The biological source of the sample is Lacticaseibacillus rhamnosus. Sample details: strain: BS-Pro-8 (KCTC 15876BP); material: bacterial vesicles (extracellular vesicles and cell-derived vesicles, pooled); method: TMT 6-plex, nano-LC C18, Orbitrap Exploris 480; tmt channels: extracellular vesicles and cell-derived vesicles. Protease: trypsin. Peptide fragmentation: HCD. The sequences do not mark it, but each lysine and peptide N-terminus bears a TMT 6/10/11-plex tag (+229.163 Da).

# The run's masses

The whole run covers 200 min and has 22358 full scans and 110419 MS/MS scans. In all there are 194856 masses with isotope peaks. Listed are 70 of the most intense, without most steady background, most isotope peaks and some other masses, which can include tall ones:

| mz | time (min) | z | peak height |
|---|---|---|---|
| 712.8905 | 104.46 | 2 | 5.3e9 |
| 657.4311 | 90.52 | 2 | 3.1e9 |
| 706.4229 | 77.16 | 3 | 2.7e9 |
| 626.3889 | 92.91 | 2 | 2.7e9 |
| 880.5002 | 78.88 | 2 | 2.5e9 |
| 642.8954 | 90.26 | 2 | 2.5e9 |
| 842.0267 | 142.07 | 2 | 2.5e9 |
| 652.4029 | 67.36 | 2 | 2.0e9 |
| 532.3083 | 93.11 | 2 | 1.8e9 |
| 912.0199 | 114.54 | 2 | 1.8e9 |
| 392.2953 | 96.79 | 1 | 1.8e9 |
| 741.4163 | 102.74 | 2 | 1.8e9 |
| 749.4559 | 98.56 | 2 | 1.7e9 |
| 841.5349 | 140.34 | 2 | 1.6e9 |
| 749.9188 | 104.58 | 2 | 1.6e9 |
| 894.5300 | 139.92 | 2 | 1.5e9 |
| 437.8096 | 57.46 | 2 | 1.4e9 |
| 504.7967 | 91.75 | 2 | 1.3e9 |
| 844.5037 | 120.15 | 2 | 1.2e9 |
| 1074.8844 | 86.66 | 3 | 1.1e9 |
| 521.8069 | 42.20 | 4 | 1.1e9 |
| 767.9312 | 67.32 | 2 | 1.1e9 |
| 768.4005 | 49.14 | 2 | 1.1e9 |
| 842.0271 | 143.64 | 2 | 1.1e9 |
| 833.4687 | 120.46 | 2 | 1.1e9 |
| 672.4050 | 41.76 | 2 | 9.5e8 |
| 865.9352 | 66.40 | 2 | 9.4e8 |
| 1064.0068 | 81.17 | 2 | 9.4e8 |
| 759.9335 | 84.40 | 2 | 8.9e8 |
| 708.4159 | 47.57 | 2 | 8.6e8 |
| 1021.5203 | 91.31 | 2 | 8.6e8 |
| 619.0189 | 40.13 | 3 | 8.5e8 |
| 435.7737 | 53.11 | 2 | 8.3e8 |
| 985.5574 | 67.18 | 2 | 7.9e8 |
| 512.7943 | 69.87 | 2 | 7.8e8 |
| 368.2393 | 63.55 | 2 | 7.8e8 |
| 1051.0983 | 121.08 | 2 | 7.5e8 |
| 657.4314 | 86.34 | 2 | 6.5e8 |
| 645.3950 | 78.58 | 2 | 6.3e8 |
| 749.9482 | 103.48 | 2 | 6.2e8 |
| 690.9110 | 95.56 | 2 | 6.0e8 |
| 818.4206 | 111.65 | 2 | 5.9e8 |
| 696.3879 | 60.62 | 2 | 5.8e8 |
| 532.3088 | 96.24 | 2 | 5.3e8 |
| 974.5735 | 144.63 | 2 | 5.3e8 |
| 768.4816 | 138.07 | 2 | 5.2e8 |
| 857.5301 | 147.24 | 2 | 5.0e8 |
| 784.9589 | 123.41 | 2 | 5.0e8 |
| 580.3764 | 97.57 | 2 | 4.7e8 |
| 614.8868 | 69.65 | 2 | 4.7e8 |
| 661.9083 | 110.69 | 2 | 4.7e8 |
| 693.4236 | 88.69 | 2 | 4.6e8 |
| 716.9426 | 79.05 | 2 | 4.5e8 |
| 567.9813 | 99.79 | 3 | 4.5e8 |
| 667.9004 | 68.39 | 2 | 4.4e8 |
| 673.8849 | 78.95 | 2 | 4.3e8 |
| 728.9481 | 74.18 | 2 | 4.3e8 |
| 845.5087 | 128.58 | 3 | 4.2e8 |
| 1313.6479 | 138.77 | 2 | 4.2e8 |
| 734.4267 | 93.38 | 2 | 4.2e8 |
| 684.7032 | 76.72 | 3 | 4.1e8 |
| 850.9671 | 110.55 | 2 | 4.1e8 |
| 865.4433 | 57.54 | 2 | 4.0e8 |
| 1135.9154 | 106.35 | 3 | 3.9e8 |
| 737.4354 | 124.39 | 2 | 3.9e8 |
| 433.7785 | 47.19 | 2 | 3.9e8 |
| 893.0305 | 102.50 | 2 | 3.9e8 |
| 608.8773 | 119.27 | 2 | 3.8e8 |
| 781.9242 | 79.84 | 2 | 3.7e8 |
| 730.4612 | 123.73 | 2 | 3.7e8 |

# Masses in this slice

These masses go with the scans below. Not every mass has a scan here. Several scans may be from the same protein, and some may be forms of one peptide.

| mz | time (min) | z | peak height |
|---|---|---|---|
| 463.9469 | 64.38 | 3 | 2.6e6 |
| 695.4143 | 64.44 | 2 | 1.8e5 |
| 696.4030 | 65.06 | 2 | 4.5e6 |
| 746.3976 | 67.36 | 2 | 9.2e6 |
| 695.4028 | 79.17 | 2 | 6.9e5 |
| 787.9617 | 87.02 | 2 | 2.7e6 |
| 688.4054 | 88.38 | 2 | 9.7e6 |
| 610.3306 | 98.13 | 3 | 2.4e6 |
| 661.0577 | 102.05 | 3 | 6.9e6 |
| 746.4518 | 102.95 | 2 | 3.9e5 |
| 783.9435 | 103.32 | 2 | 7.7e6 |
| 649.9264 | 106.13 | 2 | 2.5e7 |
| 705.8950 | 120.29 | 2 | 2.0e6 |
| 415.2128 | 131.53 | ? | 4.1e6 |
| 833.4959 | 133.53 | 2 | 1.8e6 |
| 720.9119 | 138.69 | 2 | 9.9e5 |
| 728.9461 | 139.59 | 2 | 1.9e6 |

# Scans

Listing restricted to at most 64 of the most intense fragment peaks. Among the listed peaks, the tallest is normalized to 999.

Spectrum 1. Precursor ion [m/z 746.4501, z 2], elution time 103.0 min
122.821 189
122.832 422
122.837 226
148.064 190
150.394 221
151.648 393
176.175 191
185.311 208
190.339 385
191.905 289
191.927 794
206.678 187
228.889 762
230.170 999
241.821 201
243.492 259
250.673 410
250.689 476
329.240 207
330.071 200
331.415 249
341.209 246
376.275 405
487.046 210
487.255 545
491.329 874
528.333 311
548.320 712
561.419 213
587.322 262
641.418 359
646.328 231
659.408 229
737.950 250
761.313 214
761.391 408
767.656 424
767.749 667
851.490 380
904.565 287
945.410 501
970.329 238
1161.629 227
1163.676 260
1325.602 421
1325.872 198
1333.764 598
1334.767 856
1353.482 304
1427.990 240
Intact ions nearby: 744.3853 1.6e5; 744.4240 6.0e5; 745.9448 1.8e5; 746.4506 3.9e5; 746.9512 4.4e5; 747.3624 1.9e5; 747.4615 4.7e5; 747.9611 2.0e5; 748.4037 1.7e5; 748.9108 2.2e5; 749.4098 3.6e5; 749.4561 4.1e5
Peak assignments:
  376.275 y(1)+ +K
  851.490 y(6)+
  1163.676 y(10)+
  329.240 b(1)+ +V
  528.333 b(4)+ +GAA
  641.418 b(5)+ +I
  659.408 y(4)-H2O+
  737.950 prec-NH3++
  230.170 tag ion
Proposed peptides:
* VGAAISSGIMK (confidence 45%)
Protein: Citrate lyase alpha chain (citF, A0A1L7B4X0), if the peptide is right

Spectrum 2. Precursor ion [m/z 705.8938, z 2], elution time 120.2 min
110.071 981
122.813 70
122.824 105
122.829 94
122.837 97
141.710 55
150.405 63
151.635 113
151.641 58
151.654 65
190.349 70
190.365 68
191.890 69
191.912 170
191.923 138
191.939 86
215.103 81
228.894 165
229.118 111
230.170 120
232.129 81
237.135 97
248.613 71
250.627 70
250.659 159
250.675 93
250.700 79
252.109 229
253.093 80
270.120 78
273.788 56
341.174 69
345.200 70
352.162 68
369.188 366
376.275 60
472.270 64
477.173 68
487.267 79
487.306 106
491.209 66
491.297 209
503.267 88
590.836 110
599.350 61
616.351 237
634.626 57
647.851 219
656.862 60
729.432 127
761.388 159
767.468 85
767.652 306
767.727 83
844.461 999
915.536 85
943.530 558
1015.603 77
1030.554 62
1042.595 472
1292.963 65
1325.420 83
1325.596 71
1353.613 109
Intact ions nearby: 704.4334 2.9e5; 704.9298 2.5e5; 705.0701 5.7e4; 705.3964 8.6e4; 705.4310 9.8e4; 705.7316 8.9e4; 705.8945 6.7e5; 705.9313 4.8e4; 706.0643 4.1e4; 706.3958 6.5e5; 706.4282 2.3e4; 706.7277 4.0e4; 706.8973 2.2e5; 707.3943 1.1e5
Peak assignments:
  232.129 y(2)+ +NV
  369.188 y(3)+ +H
  345.200 b(1)+ +D
  503.267 b(3)+ +GT
  616.351 b(4)+ +L
  729.432 b(5)+ +I
  844.461 b(6)+ +D
  943.530 b(7)+ +V
  1042.595 b(8)+ +V
  215.103 y(2)-NH3+
  352.162 y(3)-NH3+
  915.536 a(7)+
  229.118 int(ID)
  237.135 int(VH)
  252.109 int(HN)
  110.071 imm. H
  230.170 tag ion
Proposed peptides:
* DGTLIDVVHNV (confidence 99%)
Protein: Citrate lyase alpha chain (citF, A0A1L7B4X0)

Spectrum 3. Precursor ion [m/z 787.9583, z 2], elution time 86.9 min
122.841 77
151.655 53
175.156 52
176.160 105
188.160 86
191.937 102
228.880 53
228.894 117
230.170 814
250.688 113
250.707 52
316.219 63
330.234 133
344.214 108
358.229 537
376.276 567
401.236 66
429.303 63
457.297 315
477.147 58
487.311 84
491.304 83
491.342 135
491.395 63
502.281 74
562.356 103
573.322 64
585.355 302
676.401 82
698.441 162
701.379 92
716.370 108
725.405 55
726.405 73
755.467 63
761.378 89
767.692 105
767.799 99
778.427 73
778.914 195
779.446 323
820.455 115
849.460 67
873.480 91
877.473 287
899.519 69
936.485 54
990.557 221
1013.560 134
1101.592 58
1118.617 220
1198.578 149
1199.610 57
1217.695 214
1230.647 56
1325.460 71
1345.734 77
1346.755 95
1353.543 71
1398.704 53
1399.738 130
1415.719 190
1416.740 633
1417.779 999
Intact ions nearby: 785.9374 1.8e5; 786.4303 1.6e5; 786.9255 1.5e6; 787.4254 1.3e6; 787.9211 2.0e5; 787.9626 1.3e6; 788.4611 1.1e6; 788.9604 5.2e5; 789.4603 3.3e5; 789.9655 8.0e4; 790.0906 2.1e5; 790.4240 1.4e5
Peak assignments:
  376.276 y(1)+ +K
  562.356 y(2)+ +W
  676.401 y(3)+ +N
  820.455 y(5)+ +GS
  877.473 y(6)+ +G
  990.557 y(7)+ +L
  1118.617 y(8)+ +Q
  1217.695 y(9)+ +V
  358.229 b(1)+ +Q
  457.297 b(2)+ +V
  585.355 b(3)+ +Q
  698.441 b(4)+ +L
  755.467 b(5)+ +G
  899.519 b(7)+ +GS
  1013.560 b(8)+ +N
  1101.592 y(8)-NH3+
  330.234 a(1)+
  429.303 a(2)+
  779.446 prec-NH3++
  230.170 tag ion
Proposed peptides:
* QVQLGGSNWK (confidence 99%)
Protein: Aldo/keto reductase (HWN39_08415, A0A179YFC4)

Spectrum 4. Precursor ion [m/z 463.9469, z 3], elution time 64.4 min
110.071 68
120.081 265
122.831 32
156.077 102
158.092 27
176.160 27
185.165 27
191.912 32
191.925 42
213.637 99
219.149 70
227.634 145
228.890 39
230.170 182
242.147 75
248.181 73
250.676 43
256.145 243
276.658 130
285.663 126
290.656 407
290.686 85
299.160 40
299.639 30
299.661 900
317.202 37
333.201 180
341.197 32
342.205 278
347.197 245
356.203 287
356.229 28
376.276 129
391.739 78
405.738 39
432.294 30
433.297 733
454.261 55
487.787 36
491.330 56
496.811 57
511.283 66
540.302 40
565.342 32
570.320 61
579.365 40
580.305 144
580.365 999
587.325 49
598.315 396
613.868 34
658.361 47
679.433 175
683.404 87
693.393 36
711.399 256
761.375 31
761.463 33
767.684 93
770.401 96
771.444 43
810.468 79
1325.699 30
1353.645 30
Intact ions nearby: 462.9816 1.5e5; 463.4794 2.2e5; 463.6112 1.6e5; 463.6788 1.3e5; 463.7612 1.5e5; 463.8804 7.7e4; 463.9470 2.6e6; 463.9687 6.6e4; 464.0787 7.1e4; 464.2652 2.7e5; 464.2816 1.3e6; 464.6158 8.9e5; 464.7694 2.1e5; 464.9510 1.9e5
Peak assignments:
  376.276 y(1)+ +K
  433.297 y(2)+ +G
  580.365 y(3)+ +F
  290.686 y(3)++
  679.433 y(4)+ +V
  317.202 b(1)+ +S
  454.261 b(2)+ +H
  227.634 b(2)++
  511.283 b(3)+ +G
  256.145 b(3)++
  598.315 b(4)+ +S
  299.661 b(4)++
  711.399 b(5)+ +L
  356.203 b(5)++
  810.468 b(6)+ +V
  405.738 b(6)++
  580.305 b(4)-H2O+
  290.656 b(4)-H2O++
  693.393 b(5)-H2O+
  347.197 b(5)-H2O++
  570.320 a(4)+
  683.404 a(5)+
  110.071 imm. H
  120.081 imm. F
  230.170 tag ion
Proposed peptides:
* SHGSLVFGK (confidence 99%)
Protein: Aldo/keto reductase (HWN39_08415, A0A179YFC4)

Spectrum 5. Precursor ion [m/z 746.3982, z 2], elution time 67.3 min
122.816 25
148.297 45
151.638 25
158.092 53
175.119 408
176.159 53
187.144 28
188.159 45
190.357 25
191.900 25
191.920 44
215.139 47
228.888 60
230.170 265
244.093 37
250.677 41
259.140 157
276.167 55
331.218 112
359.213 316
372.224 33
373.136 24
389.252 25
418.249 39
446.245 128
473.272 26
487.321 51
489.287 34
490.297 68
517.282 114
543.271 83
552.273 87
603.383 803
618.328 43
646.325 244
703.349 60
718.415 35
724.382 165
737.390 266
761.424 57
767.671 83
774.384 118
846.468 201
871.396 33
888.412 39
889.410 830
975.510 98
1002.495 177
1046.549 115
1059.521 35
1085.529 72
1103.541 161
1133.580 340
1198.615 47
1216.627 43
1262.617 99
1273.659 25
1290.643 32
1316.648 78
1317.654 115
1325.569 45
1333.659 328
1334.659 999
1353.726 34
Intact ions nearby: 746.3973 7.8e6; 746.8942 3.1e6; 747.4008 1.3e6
Peak assignments:
  175.119 y(1)+ +R
  276.167 y(2)+ +T
  389.252 y(3)+ +L
  490.297 y(4)+ +T
  603.383 y(5)+ +I
  718.415 y(6)+ +D
  846.468 y(8)+ +GA
  975.510 y(9)+ +E
  1046.549 y(10)+ +A
  1133.580 y(11)+ +S
  359.213 b(1)+ +E
  446.245 b(2)+ +S
  517.282 b(3)+ +A
  646.325 b(4)+ +E
  703.349 b(5)+ +G
  774.384 b(6)+ +A
  889.410 b(7)+ +D
  1002.495 b(8)+ +I
  1103.541 b(9)+ +T
  1216.627 b(10)+ +L
  158.092 y(1)-NH3+
  259.140 y(2)-NH3+
  372.224 y(3)-NH3+
  473.272 y(4)-NH3+
  871.396 b(7)-H2O+
  1085.529 b(9)-H2O+
  1198.615 b(10)-H2O+
  331.218 a(1)+
  418.249 a(2)+
  489.287 a(3)+
  618.328 a(4)+
  737.390 prec-H2O++
  187.144 int(IT-CO)
  215.139 int(IT)
  244.093 int(GAD)
  373.136 int(EGAD)
  230.170 tag ion
Proposed peptides:
* ESAEGADITLTR (confidence 99%)
Protein: Aldo/keto reductase (HWN39_08415, A0A179YFC4)

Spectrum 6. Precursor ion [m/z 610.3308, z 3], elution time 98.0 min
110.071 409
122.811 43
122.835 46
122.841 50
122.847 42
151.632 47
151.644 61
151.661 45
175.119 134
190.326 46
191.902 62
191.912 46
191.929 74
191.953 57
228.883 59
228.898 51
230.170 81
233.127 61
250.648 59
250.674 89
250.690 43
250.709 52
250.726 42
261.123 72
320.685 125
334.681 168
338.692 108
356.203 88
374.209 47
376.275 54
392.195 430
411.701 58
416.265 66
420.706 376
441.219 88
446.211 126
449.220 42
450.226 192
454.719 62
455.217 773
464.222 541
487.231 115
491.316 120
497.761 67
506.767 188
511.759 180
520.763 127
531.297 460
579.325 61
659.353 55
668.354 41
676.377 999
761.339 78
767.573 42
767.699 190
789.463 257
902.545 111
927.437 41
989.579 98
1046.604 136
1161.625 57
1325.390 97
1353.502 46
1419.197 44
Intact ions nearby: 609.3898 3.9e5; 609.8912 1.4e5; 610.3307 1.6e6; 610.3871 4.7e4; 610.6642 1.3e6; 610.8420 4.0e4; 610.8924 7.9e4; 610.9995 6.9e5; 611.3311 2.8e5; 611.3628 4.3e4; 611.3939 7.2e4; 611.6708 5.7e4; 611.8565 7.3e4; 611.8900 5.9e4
Peak assignments:
  175.119 y(1)+ +R
  579.325 y(4)+ +YLQ
  676.377 y(5)+ +P
  338.692 y(5)++
  789.463 y(6)+ +L
  902.545 y(7)+ +L
  989.579 y(8)+ +S
  1046.604 y(9)+ +G
  1161.625 y(10)+ +D
  531.297 b(3)+ +SVD
  668.354 b(4)+ +H
  334.681 b(4)++
  392.195 b(5)++ +D
  420.706 b(6)++ +G
  927.437 b(7)+ +S
  464.222 b(7)++
  520.763 b(8)++ +L
  659.353 y(5)-NH3+
  411.701 b(6)-H2O++
  455.217 b(7)-H2O++
  511.759 b(8)-H2O++
  233.127 int(PY-CO)
  261.123 int(PY)
  374.209 int(LPY)
  110.071 imm. H
  230.170 tag ion
Proposed peptides:
* SVDHDGSLLPYLQR (confidence 99%)
Protein: Aldo/keto reductase (HWN39_08415, A0A179YFC4)

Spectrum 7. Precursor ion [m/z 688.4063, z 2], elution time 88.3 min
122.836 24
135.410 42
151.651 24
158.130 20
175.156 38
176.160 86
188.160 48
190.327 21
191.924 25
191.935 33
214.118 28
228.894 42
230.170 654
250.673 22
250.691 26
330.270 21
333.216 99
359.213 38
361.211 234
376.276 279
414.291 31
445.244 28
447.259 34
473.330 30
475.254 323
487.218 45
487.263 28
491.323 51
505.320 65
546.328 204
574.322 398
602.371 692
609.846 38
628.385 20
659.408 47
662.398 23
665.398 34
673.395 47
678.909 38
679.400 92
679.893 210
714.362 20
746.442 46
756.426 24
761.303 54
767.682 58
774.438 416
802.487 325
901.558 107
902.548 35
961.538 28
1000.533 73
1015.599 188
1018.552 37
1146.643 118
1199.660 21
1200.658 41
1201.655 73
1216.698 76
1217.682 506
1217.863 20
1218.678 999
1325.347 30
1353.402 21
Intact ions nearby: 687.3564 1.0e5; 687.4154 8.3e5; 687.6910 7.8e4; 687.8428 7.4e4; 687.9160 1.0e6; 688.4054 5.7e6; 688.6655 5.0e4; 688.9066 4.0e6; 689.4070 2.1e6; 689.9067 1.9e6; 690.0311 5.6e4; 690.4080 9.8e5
Peak assignments:
  376.276 y(1)+ +K
  505.320 y(2)+ +E
  602.371 y(3)+ +P
  802.487 y(5)+ +LS
  901.558 y(6)+ +V
  1015.599 y(7)+ +N
  361.211 b(1)+ +M
  475.254 b(2)+ +N
  574.322 b(3)+ +V
  774.438 b(5)+ +LS
  1000.533 b(7)+ +PE
  756.426 b(5)-H2O+
  333.216 a(1)+
  447.259 a(2)+
  546.328 a(3)+
  746.442 a(5)+
  679.400 prec-H2O++
  679.893 prec-NH3++
  214.118 int(NV)
  230.170 tag ion
Proposed peptides:
* MNVLSPEK (confidence 99%)
Protein: Aldo/keto reductase (HWN39_08415, A0A179YFC4)

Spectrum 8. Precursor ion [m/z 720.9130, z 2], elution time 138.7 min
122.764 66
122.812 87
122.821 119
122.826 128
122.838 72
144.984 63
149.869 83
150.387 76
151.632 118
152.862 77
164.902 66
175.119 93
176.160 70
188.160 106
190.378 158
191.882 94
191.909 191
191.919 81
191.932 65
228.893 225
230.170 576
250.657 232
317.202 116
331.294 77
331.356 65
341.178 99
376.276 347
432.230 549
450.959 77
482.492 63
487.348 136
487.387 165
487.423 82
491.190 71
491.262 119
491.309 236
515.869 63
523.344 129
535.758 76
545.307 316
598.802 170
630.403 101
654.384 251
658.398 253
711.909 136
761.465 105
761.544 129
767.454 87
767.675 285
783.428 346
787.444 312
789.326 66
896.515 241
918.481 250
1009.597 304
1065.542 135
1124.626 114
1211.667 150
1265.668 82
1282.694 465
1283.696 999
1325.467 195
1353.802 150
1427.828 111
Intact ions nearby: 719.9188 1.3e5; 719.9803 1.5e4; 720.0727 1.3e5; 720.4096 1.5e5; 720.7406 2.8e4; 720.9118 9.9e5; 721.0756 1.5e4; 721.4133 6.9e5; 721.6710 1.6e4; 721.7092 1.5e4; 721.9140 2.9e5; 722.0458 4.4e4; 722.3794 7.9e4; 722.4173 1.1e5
Peak assignments:
  376.276 y(1)+ +K
  523.344 y(2)+ +F
  654.384 y(3)+ +M
  783.428 y(4)+ +E
  896.515 y(5)+ +I
  1009.597 y(6)+ +L
  1124.626 y(7)+ +D
  317.202 b(1)+ +S
  432.230 b(2)+ +D
  658.398 b(4)+ +LI
  787.444 b(5)+ +E
  918.481 b(6)+ +M
  1065.542 b(7)+ +F
  630.403 a(4)+
  711.909 prec-H2O++
  230.170 tag ion
Proposed peptides:
* SDLIEMFK (confidence 99%)
Protein: Citrate lyase alpha chain (citF, A0A1L7B4X0)

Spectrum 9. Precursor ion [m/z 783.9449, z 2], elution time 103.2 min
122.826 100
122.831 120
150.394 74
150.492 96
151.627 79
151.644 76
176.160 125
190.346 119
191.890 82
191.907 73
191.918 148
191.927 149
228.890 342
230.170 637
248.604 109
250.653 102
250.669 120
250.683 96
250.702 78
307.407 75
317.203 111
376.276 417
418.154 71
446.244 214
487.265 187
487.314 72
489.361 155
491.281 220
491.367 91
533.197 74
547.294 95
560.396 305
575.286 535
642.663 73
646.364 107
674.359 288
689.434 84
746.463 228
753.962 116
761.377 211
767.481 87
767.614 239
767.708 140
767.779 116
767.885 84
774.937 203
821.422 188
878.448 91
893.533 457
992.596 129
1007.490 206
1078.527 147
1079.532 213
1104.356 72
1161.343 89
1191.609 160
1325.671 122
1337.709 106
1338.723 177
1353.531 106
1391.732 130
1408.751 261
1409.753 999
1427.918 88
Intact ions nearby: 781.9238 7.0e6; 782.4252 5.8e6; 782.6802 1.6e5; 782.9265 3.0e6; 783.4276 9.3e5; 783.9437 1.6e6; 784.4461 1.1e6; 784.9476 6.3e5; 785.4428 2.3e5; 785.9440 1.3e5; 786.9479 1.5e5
Peak assignments:
  376.276 y(1)+ +K
  489.361 y(2)+ +L
  560.396 y(3)+ +A
  689.434 y(4)+ +E
  746.463 y(5)+ +G
  893.533 y(6)+ +F
  992.596 y(7)+ +V
  317.203 b(1)+ +S
  446.244 b(2)+ +E
  575.286 b(3)+ +E
  674.359 b(4)+ +V
  821.422 b(5)+ +F
  878.448 b(6)+ +G
  1007.490 b(7)+ +E
  1078.527 b(8)+ +A
  1191.609 b(9)+ +L
  547.294 a(3)+
  646.364 a(4)+
  774.937 prec-H2O++
  230.170 tag ion
Proposed peptides:
* SEEVFGEALK (confidence 99%)
Protein: Aldo/keto reductase (HWN39_08415, A0A179YFC4)

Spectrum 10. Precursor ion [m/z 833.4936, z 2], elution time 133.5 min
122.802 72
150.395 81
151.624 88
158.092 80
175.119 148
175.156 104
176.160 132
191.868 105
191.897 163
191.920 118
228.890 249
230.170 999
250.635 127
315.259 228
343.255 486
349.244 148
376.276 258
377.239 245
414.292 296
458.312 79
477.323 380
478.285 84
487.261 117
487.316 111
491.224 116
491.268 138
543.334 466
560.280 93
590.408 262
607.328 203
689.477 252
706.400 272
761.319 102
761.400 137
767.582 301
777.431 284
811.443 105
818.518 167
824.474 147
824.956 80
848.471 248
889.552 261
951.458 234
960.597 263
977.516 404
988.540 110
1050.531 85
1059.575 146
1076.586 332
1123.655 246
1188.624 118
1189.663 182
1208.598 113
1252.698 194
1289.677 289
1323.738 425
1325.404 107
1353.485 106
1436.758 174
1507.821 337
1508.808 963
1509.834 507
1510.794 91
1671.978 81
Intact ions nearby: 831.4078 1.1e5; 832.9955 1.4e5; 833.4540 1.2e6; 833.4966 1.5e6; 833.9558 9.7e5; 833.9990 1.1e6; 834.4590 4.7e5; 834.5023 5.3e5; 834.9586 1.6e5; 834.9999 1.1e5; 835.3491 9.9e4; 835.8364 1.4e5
Peak assignments:
  376.276 y(1)+ +K
  477.323 y(2)+ +T
  590.408 y(3)+ +I
  689.477 y(4)+ +V
  818.518 y(5)+ +E
  889.552 y(6)+ +A
  960.597 y(7)+ +A
  1123.655 y(8)+ +Y
  1252.698 y(9)+ +E
  1323.738 y(10)+ +A
  343.255 b(1)+ +I
  414.292 b(2)+ +A
  543.334 b(3)+ +E
  706.400 b(4)+ +Y
  777.431 b(5)+ +A
  848.471 b(6)+ +A
  977.516 b(7)+ +E
  1076.586 b(8)+ +V
  1189.663 b(9)+ +I
  315.259 a(1)+
  230.170 tag ion
Proposed peptides:
* IAEYAAEVITK (confidence 99%)
Protein: Citrate lyase alpha chain (citF, A0A1L7B4X0)

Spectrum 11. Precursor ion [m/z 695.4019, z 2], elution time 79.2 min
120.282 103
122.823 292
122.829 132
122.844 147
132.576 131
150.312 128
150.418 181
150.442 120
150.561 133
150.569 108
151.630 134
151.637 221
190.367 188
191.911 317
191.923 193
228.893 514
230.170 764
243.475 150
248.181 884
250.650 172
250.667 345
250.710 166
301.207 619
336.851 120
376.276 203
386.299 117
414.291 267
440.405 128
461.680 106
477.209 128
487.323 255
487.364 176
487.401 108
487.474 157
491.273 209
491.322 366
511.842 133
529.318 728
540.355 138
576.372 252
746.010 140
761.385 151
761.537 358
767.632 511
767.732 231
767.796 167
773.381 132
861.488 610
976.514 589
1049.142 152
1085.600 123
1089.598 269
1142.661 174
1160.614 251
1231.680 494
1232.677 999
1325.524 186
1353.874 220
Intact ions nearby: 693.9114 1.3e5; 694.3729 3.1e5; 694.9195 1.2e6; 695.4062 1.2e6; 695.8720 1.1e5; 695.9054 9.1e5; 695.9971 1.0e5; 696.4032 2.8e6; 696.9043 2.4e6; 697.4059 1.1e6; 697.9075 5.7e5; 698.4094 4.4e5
Peak assignments:
  376.276 y(1)+ +K
  861.488 y(5)+
  976.514 y(6)+ +N(+0.98)
  1089.598 y(7)+ +L
  301.207 b(1)+ +A
  414.291 b(2)+ +L
  529.318 b(3)+ +N(+0.98)
  773.381 b(5)+ +DE
  386.299 a(2)+
  230.170 tag ion
Proposed peptides:
* ALN(+0.98)DELQK (confidence 98%)
Protein: Aldo/keto reductase (HWN39_08415, A0A179YFC4)

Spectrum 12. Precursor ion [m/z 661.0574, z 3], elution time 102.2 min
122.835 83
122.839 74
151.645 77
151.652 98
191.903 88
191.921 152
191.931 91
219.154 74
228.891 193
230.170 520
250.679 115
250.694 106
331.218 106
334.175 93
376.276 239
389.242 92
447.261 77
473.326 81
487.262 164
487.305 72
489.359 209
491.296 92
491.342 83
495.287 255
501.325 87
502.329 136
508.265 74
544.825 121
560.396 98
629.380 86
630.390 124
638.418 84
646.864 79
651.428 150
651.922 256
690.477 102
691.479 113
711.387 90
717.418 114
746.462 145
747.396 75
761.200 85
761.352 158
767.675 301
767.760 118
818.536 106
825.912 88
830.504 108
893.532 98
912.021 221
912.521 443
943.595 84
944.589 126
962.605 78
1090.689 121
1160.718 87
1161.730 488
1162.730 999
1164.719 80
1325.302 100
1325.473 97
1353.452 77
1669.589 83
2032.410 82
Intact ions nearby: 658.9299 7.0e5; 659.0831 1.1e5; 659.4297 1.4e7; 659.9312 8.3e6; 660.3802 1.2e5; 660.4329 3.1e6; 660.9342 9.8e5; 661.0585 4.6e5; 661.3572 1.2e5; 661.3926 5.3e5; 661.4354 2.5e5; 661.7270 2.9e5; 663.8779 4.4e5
Relative to scan 9, the neutral mass is about 414.28 Da heavier. Shared peaks include scan 9's y(1)+, y(2)+, y(3)+, y(5)+ and y(6)+.
Peak assignments:
  376.276 y(1)+ +K
  489.359 y(2)+ +L
  560.396 y(3)+ +A
  746.462 y(5)+ +GE
  893.532 y(6)+ +F
  495.287 b(5)++
  544.825 b(6)++ +V
  646.864 b(8)++ +FG
  711.387 b(9)++ +E
  230.170 tag ion
Proposed peptides:
* GKSEEVFGEALK (confidence 99%)
Protein: Aldo/keto reductase (HWN39_08415, A0A179YFC4)

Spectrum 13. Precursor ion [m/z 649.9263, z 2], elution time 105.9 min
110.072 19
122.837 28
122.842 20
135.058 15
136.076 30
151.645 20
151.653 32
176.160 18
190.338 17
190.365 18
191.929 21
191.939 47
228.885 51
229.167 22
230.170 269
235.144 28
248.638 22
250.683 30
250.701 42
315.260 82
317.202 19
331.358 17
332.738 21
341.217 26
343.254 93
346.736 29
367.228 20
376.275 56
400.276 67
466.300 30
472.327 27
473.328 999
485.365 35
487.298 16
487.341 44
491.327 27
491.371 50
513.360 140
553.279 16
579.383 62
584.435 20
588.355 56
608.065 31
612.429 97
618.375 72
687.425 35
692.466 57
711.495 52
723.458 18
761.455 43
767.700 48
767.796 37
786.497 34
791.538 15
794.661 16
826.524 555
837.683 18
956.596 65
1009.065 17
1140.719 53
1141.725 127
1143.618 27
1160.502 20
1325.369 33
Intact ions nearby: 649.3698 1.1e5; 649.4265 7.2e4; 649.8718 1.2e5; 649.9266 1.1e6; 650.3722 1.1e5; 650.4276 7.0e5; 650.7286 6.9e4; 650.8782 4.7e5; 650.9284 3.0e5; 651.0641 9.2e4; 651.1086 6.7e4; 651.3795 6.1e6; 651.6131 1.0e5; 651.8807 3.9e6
Peak assignments:
  376.275 y(1)+ +K
  473.328 y(2)+ +P
  588.355 y(3)+ +D
  687.425 y(4)+ +V
  786.497 y(5)+ +V
  956.596 y(7)+ +GI
  343.254 b(1)+ +I
  400.276 b(2)+ +G
  513.360 b(3)+ +I
  612.429 b(4)+ +V
  711.495 b(5)+ +V
  826.524 b(6)+ +D
  315.260 a(1)+
  485.365 a(3)+
  584.435 a(4)+
  230.170 tag ion
Proposed peptides:
* IGIVVDPK (confidence 99%)
Protein: Aldo/keto reductase (HWN39_08415, A0A179YFC4)

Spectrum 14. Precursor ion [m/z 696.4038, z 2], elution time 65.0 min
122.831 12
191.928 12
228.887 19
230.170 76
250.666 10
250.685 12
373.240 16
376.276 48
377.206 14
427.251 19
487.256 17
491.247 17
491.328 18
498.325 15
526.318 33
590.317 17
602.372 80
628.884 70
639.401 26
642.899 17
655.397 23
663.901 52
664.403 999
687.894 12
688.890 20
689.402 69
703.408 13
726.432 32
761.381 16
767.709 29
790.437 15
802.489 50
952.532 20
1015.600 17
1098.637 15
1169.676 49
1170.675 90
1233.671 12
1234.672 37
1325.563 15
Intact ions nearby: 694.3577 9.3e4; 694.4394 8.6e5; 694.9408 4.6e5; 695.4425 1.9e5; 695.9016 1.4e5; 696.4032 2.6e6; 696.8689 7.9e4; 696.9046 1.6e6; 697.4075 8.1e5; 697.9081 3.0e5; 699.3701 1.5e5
Against scan 7, the neutral mass is about 16.00 Da heavier. Shared peaks include that scan's y(1)+, y(3)+, y(5)+ and y(7)+. Shifted by that mass: that scan's b(1)+ to 377.206, b(2)+ to 491.247, b(3)+ to 590.317, b(5)+ to 790.437.
Peak assignments:
  376.276 y(1)+ +K
  602.372 y(3)+ +PE
  689.402 y(4)+ +S
  802.489 y(5)+ +L
  1015.600 y(7)+ +NV
  377.206 b(1)+ +M(+15.99)
  491.247 b(2)+ +N
  590.317 b(3)+ +V
  703.408 b(4)+ +L
  790.437 b(5)+ +S
  427.251 b(2)-CH4SO+
  526.318 b(3)-CH4SO+
  639.401 b(4)-CH4SO+
  726.432 b(5)-CH4SO+
  952.532 b(7)-CH4SO+
  664.403 prec-CH4SO++
  687.894 prec-NH3++
  230.170 tag ion
Proposed peptides:
* M(+15.99)NVLSPEK (confidence 99%)
Protein: Aldo/keto reductase (HWN39_08415, A0A179YFC4)

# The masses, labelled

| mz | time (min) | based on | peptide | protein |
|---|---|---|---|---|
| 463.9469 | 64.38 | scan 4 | SHGSLVFGK | Aldo/keto reductase (A0A179YFC4) |
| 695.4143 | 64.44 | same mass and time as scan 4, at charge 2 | SHGSLVFGK | Aldo/keto reductase (A0A179YFC4) |
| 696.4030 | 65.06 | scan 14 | M(+15.99)NVLSPEK | Aldo/keto reductase (A0A179YFC4) |
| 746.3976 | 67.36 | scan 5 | ESAEGADITLTR | Aldo/keto reductase (A0A179YFC4) |
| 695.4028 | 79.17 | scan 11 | ALN(+0.98)DELQK | Aldo/keto reductase (A0A179YFC4) |
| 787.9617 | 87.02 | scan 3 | QVQLGGSNWK | Aldo/keto reductase (A0A179YFC4) |
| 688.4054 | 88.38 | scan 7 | MNVLSPEK | Aldo/keto reductase (A0A179YFC4) |
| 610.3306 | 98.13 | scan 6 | SVDHDGSLLPYLQR | Aldo/keto reductase (A0A179YFC4) |
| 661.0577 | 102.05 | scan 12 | GKSEEVFGEALK | Aldo/keto reductase (A0A179YFC4) |
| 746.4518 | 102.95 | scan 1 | VGAAISSGIMK (only a guess) | citF, if the peptide is right |
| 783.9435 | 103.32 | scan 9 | SEEVFGEALK | Aldo/keto reductase (A0A179YFC4) |
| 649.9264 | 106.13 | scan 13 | IGIVVDPK | Aldo/keto reductase (A0A179YFC4) |
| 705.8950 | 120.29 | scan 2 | DGTLIDVVHNV | citF |
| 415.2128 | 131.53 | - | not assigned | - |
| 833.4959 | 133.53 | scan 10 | IAEYAAEVITK | citF |
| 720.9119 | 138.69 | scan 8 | SDLIEMFK | citF |
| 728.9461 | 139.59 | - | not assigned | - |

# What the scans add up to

- Scans 2, 8 and 10: 3 peptides of Citrate lyase alpha chain (citF, A0A1L7B4X0). These scans cover residues 256-266, 453-460 and 500-510 of its 510 residues. Scan 1 may belong here too.
- Scans 3, 4, 5, 6, 7, 9, 11, 12, 13 and 14: 9 peptides of Aldo/keto reductase (HWN39_08415, A0A179YFC4). These scans cover residues 3-12, 23-30, 55-66, 81-88, 90-98, 205-218, 246-253 and 291-302 of its 317 residues.